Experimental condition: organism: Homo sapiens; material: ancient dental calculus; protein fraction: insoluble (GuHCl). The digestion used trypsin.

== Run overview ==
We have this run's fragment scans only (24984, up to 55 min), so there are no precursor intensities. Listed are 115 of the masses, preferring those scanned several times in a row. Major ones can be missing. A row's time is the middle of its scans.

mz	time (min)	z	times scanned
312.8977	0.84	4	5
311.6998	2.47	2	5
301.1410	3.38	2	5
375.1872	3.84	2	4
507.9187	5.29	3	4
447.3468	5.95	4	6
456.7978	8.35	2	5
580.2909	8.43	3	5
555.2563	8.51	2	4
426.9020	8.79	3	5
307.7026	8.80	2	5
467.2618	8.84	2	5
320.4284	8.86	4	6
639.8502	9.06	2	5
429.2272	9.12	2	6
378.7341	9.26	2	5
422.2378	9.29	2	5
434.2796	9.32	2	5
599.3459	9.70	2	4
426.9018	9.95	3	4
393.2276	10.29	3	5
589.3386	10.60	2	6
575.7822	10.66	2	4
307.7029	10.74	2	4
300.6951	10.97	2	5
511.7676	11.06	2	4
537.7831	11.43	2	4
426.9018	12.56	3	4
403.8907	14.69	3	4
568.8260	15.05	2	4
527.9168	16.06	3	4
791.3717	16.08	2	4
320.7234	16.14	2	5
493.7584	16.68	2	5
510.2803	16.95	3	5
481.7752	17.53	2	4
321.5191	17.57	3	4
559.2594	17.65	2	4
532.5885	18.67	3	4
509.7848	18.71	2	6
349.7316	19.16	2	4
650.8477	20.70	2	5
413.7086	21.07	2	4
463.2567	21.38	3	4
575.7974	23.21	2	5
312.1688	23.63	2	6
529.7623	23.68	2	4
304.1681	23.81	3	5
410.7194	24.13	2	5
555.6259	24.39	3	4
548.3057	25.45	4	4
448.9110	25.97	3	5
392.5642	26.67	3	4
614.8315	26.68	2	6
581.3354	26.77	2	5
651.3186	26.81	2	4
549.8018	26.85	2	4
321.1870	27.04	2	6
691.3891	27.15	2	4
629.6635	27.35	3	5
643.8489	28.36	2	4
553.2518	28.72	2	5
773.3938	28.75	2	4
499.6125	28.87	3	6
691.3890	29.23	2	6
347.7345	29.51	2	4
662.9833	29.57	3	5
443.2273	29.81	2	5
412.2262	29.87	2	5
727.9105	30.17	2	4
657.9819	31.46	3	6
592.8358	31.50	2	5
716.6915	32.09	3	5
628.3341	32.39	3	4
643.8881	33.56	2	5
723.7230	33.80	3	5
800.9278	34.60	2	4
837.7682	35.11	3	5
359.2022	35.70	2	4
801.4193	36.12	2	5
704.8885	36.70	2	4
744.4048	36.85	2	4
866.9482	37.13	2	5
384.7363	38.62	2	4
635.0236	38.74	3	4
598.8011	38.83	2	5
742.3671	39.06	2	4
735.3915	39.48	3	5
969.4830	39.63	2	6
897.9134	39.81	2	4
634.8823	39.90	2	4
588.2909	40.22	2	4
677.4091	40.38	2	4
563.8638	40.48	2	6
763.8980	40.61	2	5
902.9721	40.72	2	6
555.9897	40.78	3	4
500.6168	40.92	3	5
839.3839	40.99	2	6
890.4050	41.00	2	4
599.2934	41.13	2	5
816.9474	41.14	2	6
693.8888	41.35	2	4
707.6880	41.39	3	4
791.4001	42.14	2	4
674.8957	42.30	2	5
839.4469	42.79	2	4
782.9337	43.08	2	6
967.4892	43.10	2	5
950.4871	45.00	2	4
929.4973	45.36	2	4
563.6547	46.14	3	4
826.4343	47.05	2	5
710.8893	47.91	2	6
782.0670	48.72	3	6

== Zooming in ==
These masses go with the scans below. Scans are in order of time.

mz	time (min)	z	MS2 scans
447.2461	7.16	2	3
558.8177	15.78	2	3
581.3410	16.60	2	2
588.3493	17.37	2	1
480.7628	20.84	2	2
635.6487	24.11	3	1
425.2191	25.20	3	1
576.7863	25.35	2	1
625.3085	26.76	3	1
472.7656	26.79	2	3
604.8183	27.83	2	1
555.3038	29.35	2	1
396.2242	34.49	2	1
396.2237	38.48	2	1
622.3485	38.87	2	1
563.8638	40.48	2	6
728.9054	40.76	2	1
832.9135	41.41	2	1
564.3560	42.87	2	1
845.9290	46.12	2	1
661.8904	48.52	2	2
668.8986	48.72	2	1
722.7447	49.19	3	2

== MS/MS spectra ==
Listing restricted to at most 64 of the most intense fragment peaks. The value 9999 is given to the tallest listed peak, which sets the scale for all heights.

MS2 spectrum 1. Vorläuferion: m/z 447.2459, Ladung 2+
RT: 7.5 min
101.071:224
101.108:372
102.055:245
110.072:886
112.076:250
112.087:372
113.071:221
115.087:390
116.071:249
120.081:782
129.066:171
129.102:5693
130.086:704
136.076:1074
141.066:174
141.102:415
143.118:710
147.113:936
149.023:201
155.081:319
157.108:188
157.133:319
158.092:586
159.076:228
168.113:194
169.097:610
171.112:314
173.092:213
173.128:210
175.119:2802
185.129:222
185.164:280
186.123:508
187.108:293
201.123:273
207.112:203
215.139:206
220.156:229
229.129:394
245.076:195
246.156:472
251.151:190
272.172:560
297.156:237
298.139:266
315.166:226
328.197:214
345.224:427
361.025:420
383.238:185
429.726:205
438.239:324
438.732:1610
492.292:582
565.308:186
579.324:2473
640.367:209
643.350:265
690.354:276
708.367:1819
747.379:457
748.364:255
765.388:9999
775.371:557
Peaks accounted for:
175.119 y1
246.156 y2
345.224 y3
492.292 y4
579.324 y5
708.367 y6
765.388 y7
186.123 b2
315.166 b3
157.108 y1-H2O
158.092 y1-NH3
229.129 y2-NH3
328.197 y3-NH3
690.354 y6-H2O
747.379 y7-H2O
748.364 y7-NH3
168.113 b2-H2O
169.097 b2-NH3
297.156 b3-H2O
298.139 b3-NH3
101.108 a1
438.239 prec-H2O(2+)
438.732 prec-NH3(2+)
143.118 int(VA-CO)
171.112 int(VA)
102.055 Imm-E
112.087 Imm-R-NH3
120.081 Imm-F
Call: KGESFVAR
Est. probability: 99%

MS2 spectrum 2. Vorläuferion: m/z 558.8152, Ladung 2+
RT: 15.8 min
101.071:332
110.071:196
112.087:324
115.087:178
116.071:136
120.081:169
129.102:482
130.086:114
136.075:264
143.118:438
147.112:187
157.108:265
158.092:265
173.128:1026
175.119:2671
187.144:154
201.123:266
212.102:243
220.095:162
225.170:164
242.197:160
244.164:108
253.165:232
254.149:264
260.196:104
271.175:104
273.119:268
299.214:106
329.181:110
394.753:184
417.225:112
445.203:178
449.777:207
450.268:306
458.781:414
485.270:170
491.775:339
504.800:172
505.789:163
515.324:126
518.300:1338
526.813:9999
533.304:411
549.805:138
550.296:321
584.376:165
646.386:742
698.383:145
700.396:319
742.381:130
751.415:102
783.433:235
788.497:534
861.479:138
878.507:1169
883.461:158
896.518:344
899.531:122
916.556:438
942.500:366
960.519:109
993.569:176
Peaks accounted for:
175.119 y1
700.396 y6
960.519 y8
417.225 b3
942.500 b8
157.108 y1-H2O
158.092 y1-NH3
273.119 y2-NH3
783.433 y7-CH4SO
896.518 y8-CH4SO
253.165 b2-NH3
878.507 b8-CH4SO
242.197 a2
526.813 prec-CH4SO(2+)
549.805 prec-H2O(2+)
550.296 prec-NH3(2+)
112.087 Imm-R-NH3
Call: RLM[+15.9949]PLTVDR
Est. probability: 90%

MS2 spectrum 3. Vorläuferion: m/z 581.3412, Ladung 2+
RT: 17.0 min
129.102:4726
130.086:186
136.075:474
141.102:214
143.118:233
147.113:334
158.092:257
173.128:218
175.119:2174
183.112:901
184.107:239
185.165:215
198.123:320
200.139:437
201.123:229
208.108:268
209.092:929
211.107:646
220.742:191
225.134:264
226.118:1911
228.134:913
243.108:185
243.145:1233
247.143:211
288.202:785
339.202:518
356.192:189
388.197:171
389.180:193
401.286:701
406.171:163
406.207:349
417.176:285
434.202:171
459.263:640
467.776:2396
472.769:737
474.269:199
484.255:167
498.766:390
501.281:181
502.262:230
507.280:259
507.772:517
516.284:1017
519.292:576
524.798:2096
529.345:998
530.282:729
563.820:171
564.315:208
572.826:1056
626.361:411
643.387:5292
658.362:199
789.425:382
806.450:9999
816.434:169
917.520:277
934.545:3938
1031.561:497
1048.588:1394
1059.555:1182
Peaks accounted for:
175.119 y1
288.202 y2
401.286 y3
529.345 y4
643.387 y5
806.450 y6
934.545 y7
467.776 y7(2+)
1048.588 y8
524.798 y8(2+)
228.134 b2
519.292 b4
158.092 y1-NH3
626.361 y5-NH3
789.425 y6-NH3
917.520 y7-NH3
459.263 y7-NH3(2+)
1031.561 y8-NH3
516.284 y8-NH3(2+)
211.107 b2-NH3
339.202 b3-NH3
501.281 b4-H2O
502.262 b4-NH3
200.139 a2
572.826 prec-NH3(2+)
243.108 int(NQ)
243.145 int(NK)
356.192 int(NQL)
406.171 int(YNQ)
406.207 int(NKY)
136.075 Imm-Y
Call: INKYNQLLR
Est. probability: 99%

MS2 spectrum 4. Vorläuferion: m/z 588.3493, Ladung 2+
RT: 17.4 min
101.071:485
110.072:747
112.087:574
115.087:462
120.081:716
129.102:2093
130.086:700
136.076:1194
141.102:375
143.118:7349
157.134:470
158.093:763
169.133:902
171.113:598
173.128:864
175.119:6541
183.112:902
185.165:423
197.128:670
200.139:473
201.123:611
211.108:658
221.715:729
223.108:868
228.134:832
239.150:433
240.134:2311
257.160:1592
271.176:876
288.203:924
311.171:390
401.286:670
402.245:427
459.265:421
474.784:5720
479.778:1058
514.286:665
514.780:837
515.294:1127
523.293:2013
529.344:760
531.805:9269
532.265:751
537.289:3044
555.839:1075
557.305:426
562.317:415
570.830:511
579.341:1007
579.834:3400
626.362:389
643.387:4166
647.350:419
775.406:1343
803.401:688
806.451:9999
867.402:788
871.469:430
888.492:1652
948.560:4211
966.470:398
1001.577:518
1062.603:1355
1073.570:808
Relative to scan 3, the neutral mass is about 14.02 Da heavier. Recurring here: that scan's b2, y1, y2, y3, y4, y5 and y6. Shifted by that mass, divided by the ion's charge: that scan's y7 to 948.560, y7(2+) to 474.784, y8 to 1062.603, y8(2+) to 531.805.
Peaks accounted for:
175.119 y1
288.203 y2
401.286 y3
529.344 y4
643.387 y5
806.451 y6
948.560 y7
474.784 y7(2+)
1062.603 y8
531.805 y8(2+)
228.134 b2
647.350 b5
775.406 b6
888.492 b7
1001.577 b8
158.093 y1-NH3
271.176 y2-NH3
626.362 y5-NH3
523.293 y8-NH3(2+)
211.108 b2-NH3
515.294 b4-H2O
871.469 b7-NH3
200.139 a2
579.341 prec-H2O(2+)
579.834 prec-NH3(2+)
257.160 int(NK[+14.0157])
101.071 Imm-Q
112.087 Imm-R-NH3
136.076 Imm-Y
Call: INK[+14.0157]YNQLLR
Est. probability: 90%

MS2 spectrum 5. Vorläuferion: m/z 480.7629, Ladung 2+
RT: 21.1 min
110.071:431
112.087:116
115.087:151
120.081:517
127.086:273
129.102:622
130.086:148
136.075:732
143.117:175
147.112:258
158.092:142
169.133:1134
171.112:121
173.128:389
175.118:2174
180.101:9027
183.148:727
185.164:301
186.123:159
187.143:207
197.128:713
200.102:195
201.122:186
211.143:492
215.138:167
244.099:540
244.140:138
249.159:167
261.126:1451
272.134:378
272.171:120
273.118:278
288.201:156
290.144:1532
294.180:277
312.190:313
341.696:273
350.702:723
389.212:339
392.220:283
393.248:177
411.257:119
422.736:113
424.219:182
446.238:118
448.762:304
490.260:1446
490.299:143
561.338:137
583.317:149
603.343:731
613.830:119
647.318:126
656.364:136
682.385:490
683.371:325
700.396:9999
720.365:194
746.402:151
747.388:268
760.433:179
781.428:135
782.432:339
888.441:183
Compared with scan 2, the neutral mass is about 156.10 Da lighter. The peaks in common include that scan's y1 and y6. Shifted by that mass: that scan's b3 to 261.126 (b2 here).
Peaks accounted for:
175.118 y1
290.144 y2
389.212 y3
490.260 y4
603.343 y5
700.396 y6
350.702 y6(2+)
424.219 y7(2+)
261.126 b2
158.092 y1-NH3
272.134 y2-H2O
273.118 y2-NH3
682.385 y6-H2O
683.371 y6-NH3
341.696 y6-H2O(2+)
392.220 y7-CH4SO(2+)
197.128 b2-CH4SO
294.180 b3-CH4SO
448.762 prec-CH4SO(2+)
173.128 int(TV-CO)
183.148 int(PL-CO)
187.143 int(LT-CO)
201.122 int(TV)
211.143 int(PL)
215.138 int(LT)
312.190 int(PLT)
411.257 int(PLTV)
112.087 Imm-R-NH3
Call: LM[+15.9949]PLTVDR
Est. probability: 99%

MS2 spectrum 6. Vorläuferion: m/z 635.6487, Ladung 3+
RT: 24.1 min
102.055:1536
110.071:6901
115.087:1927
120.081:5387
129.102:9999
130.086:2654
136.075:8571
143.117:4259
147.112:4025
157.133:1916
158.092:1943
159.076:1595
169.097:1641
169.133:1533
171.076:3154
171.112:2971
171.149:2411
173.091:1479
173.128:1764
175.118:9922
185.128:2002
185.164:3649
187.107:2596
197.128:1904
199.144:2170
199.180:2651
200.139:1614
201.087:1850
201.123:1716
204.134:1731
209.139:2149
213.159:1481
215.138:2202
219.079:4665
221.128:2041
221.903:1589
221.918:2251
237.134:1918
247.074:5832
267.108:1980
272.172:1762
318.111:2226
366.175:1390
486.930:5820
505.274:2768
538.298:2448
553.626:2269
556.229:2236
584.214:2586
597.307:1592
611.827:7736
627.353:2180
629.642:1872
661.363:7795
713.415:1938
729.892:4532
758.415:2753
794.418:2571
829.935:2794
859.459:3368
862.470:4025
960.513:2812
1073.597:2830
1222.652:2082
Peaks accounted for:
175.118 y1
505.274 y5
862.470 y9
538.298 y11(2+)
1222.652 y12
611.827 y12(2+)
661.363 y13(2+)
729.892 y14(2+)
794.418 y15(2+)
829.935 y16(2+)
553.626 y16(3+)
597.307 y17(3+)
247.074 b2
318.111 b3
584.214 b5
158.092 y1-NH3
219.079 a2
629.642 prec-H2O(3+)
366.175 int(EHV)
102.055 Imm-E
110.071 Imm-H
120.081 Imm-F
Call: DMAEHVFNVGTGK[+14.0157]GSSVR
Est. probability: 85%

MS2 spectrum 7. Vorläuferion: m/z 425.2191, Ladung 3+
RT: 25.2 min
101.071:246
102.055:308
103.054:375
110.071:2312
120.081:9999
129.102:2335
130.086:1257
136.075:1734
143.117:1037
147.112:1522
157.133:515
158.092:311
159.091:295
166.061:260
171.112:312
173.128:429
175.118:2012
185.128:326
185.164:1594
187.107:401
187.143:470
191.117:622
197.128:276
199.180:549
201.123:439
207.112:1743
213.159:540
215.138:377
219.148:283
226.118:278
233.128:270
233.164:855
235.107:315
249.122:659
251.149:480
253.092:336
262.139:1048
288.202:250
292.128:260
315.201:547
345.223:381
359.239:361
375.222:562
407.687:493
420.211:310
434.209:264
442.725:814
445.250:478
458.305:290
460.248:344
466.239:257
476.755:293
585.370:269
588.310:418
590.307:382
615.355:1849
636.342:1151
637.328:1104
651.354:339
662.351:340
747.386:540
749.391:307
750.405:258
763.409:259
Peaks accounted for:
147.112 y1
262.139 y2
375.222 y3
747.386 y7
442.725 y8(2+)
129.102 y1-H2O
130.086 y1-NH3
434.209 y8-NH3(2+)
249.122 a2
102.055 Imm-E
110.071 Imm-H
120.081 Imm-F
Call: FELHDASVIDK
Est. probability: 99%

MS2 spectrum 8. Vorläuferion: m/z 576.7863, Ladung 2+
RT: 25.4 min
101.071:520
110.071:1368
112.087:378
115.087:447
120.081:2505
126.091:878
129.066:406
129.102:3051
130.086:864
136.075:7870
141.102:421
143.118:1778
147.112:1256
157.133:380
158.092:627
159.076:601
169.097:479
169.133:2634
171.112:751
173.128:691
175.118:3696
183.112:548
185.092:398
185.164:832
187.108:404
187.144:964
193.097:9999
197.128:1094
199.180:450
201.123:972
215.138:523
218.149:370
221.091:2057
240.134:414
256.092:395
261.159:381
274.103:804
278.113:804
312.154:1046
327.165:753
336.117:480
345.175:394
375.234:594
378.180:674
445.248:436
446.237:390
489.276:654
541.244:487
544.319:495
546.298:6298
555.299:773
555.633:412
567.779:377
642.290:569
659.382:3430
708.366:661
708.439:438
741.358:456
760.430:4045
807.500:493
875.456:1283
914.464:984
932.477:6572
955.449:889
Peaks accounted for:
175.118 y1
375.234 y3
489.276 y4
546.298 y5
659.382 y6
760.430 y7
875.456 y8
932.477 y9
221.091 b2
278.113 b3
158.092 y1-NH3
914.464 y9-H2O
193.097 a2
567.779 prec-H2O(2+)
143.118 int(LG-CO)
171.112 int(LG)
173.128 int(SL-CO)
183.112 int(SL-H2O)
187.144 int(TL-CO)
197.128 int(TL-H2O)
201.123 int(SL)
215.138 int(TL)
256.092 int(GDT-H2O)
274.103 int(GDT)
336.117 int(YGD)
112.087 Imm-R-NH3
136.075 Imm-Y
Call: GYGDTLGNSLR
Est. probability: 99%

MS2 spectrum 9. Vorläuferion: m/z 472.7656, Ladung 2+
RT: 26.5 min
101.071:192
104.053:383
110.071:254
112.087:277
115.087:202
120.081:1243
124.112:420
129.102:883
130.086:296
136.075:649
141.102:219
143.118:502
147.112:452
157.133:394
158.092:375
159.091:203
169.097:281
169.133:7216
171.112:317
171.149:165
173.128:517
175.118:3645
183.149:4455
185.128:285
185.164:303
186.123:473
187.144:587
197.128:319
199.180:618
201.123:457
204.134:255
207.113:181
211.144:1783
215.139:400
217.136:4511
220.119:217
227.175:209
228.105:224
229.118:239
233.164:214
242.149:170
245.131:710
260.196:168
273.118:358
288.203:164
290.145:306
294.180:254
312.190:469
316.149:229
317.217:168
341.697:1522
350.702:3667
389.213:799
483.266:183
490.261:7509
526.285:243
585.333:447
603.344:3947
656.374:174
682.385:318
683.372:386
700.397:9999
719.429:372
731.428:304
Against scan 5, this peptide measures about 15.99 Da lighter. Recurring here: that scan's y1, y2, y3, y4, y5, y6 and y6(2+). Moved by the same mass: scan 5's b2 to 245.131.
Peaks accounted for:
175.118 y1
290.145 y2
389.213 y3
490.261 y4
603.344 y5
700.397 y6
350.702 y6(2+)
245.131 b2
158.092 y1-NH3
273.118 y2-NH3
585.333 y5-H2O
682.385 y6-H2O
683.372 y6-NH3
341.697 y6-H2O(2+)
217.136 a2
173.128 int(TV-CO)
183.149 int(PL-CO)
187.144 int(LT-CO)
197.128 int(LT-H2O)
201.123 int(TV)
211.144 int(PL)
215.139 int(LT)
294.180 int(PLT-H2O)
312.190 int(PLT)
316.149 int(TVD)
526.285 int(PLTVD)
104.053 Imm-M
112.087 Imm-R-NH3
Call: LMPLTVDR
Est. probability: 99%

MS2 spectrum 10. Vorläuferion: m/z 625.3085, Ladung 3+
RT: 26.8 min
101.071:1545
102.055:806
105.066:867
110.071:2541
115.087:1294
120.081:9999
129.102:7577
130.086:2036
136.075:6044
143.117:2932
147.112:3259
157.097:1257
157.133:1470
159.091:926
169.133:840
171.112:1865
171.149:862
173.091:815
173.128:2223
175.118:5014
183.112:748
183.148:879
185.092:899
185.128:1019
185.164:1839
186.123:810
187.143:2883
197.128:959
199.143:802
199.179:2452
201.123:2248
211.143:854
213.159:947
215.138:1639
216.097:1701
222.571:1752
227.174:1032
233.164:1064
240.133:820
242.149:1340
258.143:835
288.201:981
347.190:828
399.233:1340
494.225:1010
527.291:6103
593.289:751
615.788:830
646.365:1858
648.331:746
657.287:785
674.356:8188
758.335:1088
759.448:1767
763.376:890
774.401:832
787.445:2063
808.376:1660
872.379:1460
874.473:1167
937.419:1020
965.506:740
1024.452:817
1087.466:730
Peaks accounted for:
147.112 y1
347.190 y3
494.225 y4
657.287 y5
758.335 y6
872.379 y7
1087.466 y9
399.233 b3
527.291 b4
674.356 b5
787.445 b6
874.473 b7
129.102 y1-H2O
130.086 y1-NH3
258.143 y2-H2O
593.289 y5-CH4SO
808.376 y7-CH4SO
646.365 a5
759.448 a6
101.071 Imm-Q
102.055 Imm-E
120.081 Imm-F
136.075 Imm-Y
Call: RIEQFLSQNTYM[+15.9949]AEK
Est. probability: 99%

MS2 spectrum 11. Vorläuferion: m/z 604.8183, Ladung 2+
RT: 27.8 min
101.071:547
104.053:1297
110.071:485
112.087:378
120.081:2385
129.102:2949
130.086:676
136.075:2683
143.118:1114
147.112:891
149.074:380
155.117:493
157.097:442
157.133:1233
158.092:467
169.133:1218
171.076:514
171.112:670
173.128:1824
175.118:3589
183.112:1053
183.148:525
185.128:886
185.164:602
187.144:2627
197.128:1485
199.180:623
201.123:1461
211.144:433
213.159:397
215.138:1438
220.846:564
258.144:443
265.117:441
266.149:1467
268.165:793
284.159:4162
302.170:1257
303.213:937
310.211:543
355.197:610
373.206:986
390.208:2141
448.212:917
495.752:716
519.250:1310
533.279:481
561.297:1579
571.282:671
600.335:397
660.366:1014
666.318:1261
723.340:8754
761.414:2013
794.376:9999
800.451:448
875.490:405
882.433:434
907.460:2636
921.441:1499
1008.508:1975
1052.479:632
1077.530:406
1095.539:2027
Peaks accounted for:
175.118 y1
390.208 y4
519.250 y5
666.318 y6
723.340 y7
794.376 y8
907.460 y9
1008.508 y10
1095.539 y11
201.123 b2
302.170 b3
158.092 y1-NH3
495.752 y10-H2O(2+)
1077.530 y11-H2O
183.112 b2-H2O
284.159 b3-H2O
173.128 a2
157.133 int(LA-CO)
185.128 int(LA)
187.144 int(TL-CO)
197.128 int(TL-H2O)
215.138 int(TL)
373.206 int(STLA)
112.087 Imm-R-NH3
120.081 Imm-F
Call: ISTLAGFEGGTR
Est. probability: 99%

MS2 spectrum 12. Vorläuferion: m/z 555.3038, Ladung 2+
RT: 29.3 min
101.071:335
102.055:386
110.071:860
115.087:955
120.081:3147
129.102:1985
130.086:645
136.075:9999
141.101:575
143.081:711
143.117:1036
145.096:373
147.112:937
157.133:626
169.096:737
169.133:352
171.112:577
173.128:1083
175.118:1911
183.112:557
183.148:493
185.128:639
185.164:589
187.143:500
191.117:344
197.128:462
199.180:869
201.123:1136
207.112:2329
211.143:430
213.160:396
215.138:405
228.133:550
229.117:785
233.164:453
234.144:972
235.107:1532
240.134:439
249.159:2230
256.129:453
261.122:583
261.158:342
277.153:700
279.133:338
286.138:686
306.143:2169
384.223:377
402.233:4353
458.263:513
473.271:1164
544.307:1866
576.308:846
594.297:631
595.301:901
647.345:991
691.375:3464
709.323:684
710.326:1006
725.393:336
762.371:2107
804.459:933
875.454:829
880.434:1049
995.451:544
Peaks accounted for:
147.112 y1
234.144 y2
402.233 y4
473.271 y5
544.307 y6
691.375 y7
804.459 y8
143.081 b2
306.143 b3
129.102 y1-H2O
130.086 y1-NH3
384.223 y4-H2O
228.133 y5-H2O(2+)
115.087 a2
141.101 int(AP-CO)
169.096 int(AP)
207.112 int(AY-CO)
233.164 int(LF-CO)
235.107 int(AY)
240.134 int(AAP)
249.159 int(YL-CO)
256.129 int(PAS)
261.158 int(LF)
277.153 int(YL)
120.081 Imm-F
136.075 Imm-Y
Call: AAYLFAAPASK
Est. probability: 99%

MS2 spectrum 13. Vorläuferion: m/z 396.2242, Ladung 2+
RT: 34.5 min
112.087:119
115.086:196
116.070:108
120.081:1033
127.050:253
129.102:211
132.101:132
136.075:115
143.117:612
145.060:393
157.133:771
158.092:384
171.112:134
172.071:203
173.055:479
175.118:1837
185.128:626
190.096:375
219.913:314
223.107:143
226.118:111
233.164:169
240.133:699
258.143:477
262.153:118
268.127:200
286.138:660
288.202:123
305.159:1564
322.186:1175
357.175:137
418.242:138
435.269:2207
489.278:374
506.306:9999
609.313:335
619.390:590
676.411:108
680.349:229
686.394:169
Peaks accounted for:
175.118 y1
322.186 y2
435.269 y3
506.306 y4
619.390 y5
676.411 y6
173.055 b2
286.138 b3
357.175 b4
158.092 y1-NH3
305.159 y2-NH3
418.242 y3-NH3
489.278 y4-NH3
268.127 b3-H2O
145.060 a2
258.143 a3
143.117 int(GI-CO)
157.133 int(IA-CO)
171.112 int(GI)
185.128 int(IA)
112.087 Imm-R-NH3
120.081 Imm-F
Call: DGIAIFR
Est. probability: 99%

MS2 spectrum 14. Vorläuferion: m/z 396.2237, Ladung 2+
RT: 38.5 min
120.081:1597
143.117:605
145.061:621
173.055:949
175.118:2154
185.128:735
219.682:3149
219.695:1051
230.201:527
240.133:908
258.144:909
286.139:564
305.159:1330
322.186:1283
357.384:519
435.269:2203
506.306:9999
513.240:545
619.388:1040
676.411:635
The same precursor as scan 13, but 4 min later. Recurring here: that scan's b2, b3, y1, y2, y3, y4, y5 and y6.
Peaks accounted for:
175.118 y1
322.186 y2
435.269 y3
506.306 y4
619.388 y5
676.411 y6
173.055 b2
286.139 b3
305.159 y2-NH3
145.061 a2
258.144 a3
185.128 int(IA)
120.081 Imm-F
Call: DGIAIFR
Est. probability: 99%

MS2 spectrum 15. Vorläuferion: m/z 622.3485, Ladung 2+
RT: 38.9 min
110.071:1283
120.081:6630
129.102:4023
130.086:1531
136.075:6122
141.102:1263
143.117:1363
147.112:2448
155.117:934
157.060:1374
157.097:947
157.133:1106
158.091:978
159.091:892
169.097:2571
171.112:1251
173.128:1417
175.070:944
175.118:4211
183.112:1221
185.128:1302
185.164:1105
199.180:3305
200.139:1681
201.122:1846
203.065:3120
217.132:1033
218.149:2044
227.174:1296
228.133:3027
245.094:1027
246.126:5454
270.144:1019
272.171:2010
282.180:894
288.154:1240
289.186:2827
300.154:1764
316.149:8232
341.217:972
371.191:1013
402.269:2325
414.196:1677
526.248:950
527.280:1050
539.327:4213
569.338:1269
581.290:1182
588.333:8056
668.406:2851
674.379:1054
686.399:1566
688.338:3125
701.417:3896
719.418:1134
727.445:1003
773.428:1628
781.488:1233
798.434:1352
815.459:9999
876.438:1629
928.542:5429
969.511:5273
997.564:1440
Peaks accounted for: no ion series assigned
Call: unknown

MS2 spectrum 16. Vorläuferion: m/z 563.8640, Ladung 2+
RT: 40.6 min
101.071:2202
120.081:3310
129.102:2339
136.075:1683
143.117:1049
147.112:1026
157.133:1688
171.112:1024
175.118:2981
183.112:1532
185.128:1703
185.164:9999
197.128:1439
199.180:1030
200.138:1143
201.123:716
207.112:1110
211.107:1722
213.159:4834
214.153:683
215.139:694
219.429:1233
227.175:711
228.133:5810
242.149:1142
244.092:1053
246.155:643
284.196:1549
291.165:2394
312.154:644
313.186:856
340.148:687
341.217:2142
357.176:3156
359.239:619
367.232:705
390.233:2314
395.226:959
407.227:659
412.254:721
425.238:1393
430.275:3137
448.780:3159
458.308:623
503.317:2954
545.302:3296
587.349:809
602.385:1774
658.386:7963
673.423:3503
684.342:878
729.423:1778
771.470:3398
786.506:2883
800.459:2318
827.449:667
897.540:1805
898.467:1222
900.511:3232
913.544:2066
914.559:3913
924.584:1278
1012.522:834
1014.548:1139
Peaks accounted for:
147.112 y1
291.165 y3
390.233 y4
503.317 y5
602.385 y6
673.423 y7
786.506 y8
914.559 y9
213.159 b2
341.217 b3
129.102 y1-H2O
897.540 y9-NH3
448.780 y9-H2O(2+)
185.164 a2
284.196 int(LAV)
313.186 int(QLA)
412.254 int(VQLA)
101.071 Imm-Q
Call: LVQLAVLVGSK
Est. probability: 99%

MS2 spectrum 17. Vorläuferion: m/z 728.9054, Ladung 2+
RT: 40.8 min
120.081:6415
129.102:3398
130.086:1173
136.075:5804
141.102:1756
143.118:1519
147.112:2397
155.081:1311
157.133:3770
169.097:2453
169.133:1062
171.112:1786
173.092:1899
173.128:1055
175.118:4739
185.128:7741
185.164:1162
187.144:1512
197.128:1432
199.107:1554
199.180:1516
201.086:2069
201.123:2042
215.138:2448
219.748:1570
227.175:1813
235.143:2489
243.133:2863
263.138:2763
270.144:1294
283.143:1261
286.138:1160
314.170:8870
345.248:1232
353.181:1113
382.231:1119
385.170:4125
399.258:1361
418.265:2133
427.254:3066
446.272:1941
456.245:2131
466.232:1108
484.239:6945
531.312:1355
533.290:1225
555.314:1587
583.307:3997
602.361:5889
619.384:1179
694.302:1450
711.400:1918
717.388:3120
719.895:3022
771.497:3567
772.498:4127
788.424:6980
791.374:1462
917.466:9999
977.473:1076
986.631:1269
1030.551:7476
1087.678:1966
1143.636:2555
Peaks accounted for:
175.118 y1
446.272 y4
602.361 y6
717.388 y7
788.424 y8
917.466 y9
1030.551 y10
1143.636 y11
185.128 b2
314.170 b3
427.254 b4
157.133 a2
399.258 a4
719.895 prec-H2O(2+)
Call: LAELLEADGVSIAR
Est. probability: 99%

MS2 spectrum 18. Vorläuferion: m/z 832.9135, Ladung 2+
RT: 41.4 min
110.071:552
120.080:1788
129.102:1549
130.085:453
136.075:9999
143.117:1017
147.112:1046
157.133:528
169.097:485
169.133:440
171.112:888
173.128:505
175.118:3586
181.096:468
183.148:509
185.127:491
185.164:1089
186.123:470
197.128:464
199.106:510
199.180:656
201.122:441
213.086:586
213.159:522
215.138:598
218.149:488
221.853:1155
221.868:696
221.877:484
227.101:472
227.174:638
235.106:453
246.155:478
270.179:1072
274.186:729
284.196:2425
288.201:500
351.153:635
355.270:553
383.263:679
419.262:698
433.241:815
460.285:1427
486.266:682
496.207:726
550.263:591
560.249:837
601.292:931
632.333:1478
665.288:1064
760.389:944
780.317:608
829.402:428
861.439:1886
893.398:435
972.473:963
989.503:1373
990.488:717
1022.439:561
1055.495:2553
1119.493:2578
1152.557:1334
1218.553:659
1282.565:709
Peaks accounted for:
175.118 y1
274.186 y2
550.263 y4
665.288 y5
780.317 y6
893.398 y7
1022.439 y8
1119.493 y9
560.249 y9(2+)
1282.565 y10
171.112 b2
284.196 b3
383.263 b4
486.266 y4-CH4SO
601.292 y5-CH4SO
829.402 y7-CH4SO
1055.495 y9-CH4SO
1218.553 y10-CH4SO
143.117 a2
355.270 a4
185.164 int(IV-CO)
199.106 int(PE-CO)
213.159 int(IV)
227.101 int(PE)
270.179 int(GIV)
433.241 int(GIVY)
136.075 Imm-Y
Call: LGIVYPELN[+0.9840]DM[+15.9949]Q[+0.9840]VR
Est. probability: 99%

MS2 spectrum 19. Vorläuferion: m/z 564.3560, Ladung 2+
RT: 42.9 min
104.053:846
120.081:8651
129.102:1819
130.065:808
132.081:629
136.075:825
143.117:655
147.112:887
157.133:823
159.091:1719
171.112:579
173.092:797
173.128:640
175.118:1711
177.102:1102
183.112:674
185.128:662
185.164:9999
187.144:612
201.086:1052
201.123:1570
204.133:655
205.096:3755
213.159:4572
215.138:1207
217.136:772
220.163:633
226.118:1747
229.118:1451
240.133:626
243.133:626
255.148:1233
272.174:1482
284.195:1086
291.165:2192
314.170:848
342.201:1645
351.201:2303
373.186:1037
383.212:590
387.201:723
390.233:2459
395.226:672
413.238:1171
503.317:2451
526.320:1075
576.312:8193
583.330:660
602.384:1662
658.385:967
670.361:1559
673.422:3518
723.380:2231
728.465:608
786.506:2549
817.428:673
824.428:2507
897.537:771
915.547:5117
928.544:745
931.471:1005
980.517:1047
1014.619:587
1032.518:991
Against scan 16, the neutral mass is about 0.98 Da heavier. Shared peaks include that scan's b2, y1, y3, y4, y5, y6, y7 and y8. Shifted by that mass: that scan's b3 to 342.201, y9 to 915.547.
Peaks accounted for:
147.112 y1
291.165 y3
390.233 y4
503.317 y5
602.384 y6
673.422 y7
786.506 y8
915.547 y9
1014.619 y10
213.159 b2
342.201 b3
526.320 b5
129.102 y1-H2O
897.537 y9-H2O
185.164 a2
284.195 int(LAV)
314.170 int(Q[+0.9840]LA)
413.238 int(VQ[+0.9840]LA)
Call: LVQ[+0.9840]LAVLVGSK
Est. probability: 99%

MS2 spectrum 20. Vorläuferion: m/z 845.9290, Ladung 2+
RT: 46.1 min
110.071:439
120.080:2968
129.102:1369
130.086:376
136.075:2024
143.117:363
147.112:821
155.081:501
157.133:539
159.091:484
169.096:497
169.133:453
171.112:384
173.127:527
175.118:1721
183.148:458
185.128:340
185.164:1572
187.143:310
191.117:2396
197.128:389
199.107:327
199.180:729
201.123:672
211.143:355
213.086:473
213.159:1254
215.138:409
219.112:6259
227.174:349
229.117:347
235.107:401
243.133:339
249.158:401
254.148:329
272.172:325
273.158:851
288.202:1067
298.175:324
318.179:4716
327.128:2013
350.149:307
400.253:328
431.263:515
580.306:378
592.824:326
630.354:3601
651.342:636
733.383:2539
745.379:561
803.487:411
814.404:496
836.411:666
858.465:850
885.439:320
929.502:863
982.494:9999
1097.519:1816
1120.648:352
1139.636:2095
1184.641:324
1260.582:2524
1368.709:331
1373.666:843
Peaks accounted for:
175.118 y1
288.202 y2
580.306 y4
651.342 y5
814.404 y6
885.439 y7
982.494 y8
1097.519 y9
1260.582 y10
1373.666 y11
219.112 b2
318.179 b3
431.263 b4
191.117 a2
169.096 int(PA)
185.164 int(VI-CO)
213.086 int(DP)
213.159 int(VI)
215.138 int(EI-CO)
235.107 int(AY)
243.133 int(EI)
120.080 Imm-F
136.075 Imm-Y
Call: AFVIYDPAYAYEIR
Est. probability: 99%

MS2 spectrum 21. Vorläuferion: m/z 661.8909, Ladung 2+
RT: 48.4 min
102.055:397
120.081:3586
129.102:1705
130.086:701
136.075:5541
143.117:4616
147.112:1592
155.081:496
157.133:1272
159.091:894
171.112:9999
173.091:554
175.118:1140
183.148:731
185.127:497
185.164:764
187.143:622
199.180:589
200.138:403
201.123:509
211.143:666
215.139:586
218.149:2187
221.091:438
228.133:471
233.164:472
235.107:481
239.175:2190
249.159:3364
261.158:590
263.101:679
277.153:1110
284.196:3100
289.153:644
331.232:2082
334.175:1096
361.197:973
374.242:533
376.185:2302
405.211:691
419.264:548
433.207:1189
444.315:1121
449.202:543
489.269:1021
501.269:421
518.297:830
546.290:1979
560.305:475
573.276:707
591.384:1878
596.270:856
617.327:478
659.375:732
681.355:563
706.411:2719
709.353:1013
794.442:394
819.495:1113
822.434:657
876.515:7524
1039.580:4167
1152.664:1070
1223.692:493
Peaks accounted for:
147.112 y1
218.149 y2
331.232 y3
444.315 y4
591.384 y5
706.411 y6
819.495 y7
876.515 y8
1039.580 y9
1152.664 y10
1223.692 y11
171.112 b2
284.196 b3
129.102 y1-H2O
130.086 y1-NH3
200.138 y2-H2O
201.123 y2-NH3
143.117 a2
157.133 int(AL-CO)
185.127 int(AL)
221.091 int(YG)
233.164 int(FL-CO)
235.107 int(DF-CO)
249.159 int(LY-CO)
261.158 int(FL)
263.101 int(DF)
277.153 int(LY)
334.175 int(LYG)
374.242 int(FLI)
376.185 int(IDF)
405.211 int(ALYG)
433.207 int(GIDF)
449.202 int(YGID)
489.269 int(IDFL)
120.081 Imm-F
136.075 Imm-Y
Call: VALYGIDFLIAK
Est. probability: 99%

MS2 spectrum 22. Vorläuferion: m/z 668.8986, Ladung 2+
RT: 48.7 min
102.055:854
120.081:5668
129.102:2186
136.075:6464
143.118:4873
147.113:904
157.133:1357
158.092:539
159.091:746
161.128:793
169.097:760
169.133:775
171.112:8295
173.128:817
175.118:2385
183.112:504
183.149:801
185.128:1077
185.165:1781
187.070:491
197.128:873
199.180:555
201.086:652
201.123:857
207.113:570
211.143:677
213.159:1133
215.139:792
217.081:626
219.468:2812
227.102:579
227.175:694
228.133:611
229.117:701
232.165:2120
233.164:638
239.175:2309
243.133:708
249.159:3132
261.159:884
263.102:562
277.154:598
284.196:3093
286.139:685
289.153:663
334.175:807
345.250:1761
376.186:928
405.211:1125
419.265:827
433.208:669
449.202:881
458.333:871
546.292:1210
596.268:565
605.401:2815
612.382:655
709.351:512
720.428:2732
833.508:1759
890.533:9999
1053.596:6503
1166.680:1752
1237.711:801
Peaks accounted for: no ion series assigned
Call: unknown

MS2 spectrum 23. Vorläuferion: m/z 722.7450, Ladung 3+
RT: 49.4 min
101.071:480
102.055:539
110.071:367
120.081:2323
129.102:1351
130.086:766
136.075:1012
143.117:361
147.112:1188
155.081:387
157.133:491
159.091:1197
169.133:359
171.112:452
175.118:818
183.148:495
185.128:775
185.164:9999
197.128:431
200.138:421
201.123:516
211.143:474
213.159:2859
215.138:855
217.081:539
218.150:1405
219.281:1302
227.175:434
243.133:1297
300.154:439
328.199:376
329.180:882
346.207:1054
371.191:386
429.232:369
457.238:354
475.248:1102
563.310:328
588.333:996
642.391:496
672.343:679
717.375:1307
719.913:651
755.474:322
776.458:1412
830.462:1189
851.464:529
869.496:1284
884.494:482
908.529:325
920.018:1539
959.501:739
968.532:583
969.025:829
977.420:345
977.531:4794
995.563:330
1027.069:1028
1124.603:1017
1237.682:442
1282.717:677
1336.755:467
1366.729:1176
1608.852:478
Peaks accounted for:
147.112 y1
218.150 y2
346.207 y3
475.248 y4
588.333 y5
717.375 y6
830.462 y7
959.501 y8
1282.717 y11
719.913 y12(2+)
776.458 y13(2+)
869.496 y14(2+)
213.159 b2
129.102 y1-H2O
130.086 y1-NH3
200.138 y2-H2O
201.123 y2-NH3
328.199 y3-H2O
329.180 y3-NH3
457.238 y4-H2O
185.164 a2
183.148 int(PL-CO)
211.143 int(PL)
215.138 int(LE-CO)
227.175 int(LL)
243.133 int(LE)
371.191 int(IEQ)
101.071 Imm-Q
102.055 Imm-E
159.091 Imm-W
Call: LVDVWLRPLLEIEIEQAK with an M+2 precursor
Est. probability: 90%

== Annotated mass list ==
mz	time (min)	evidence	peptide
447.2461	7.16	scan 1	KGESFVAR
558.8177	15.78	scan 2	RLM[+15.9949]PLTVDR
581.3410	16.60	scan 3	INKYNQLLR
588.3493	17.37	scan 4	INK[+14.0157]YNQLLR
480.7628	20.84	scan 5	LM[+15.9949]PLTVDR
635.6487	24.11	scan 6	DMAEHVFNVGTGK[+14.0157]GSSVR
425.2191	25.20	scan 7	FELHDASVIDK
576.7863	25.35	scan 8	GYGDTLGNSLR
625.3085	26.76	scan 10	RIEQFLSQNTYM[+15.9949]AEK
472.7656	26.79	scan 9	LMPLTVDR
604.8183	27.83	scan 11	ISTLAGFEGGTR
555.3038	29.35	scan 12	AAYLFAAPASK
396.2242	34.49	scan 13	DGIAIFR
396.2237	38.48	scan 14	DGIAIFR
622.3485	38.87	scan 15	no label
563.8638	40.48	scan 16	LVQLAVLVGSK
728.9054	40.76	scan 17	LAELLEADGVSIAR
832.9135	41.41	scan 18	LGIVYPELN[+0.9840]DM[+15.9949]Q[+0.9840]VR
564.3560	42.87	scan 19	LVQ[+0.9840]LAVLVGSK
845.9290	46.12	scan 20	AFVIYDPAYAYEIR
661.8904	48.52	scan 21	VALYGIDFLIAK
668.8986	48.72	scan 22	no label
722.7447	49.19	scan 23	LVDVWLRPLLEIEIEQAK with an M+2 precursor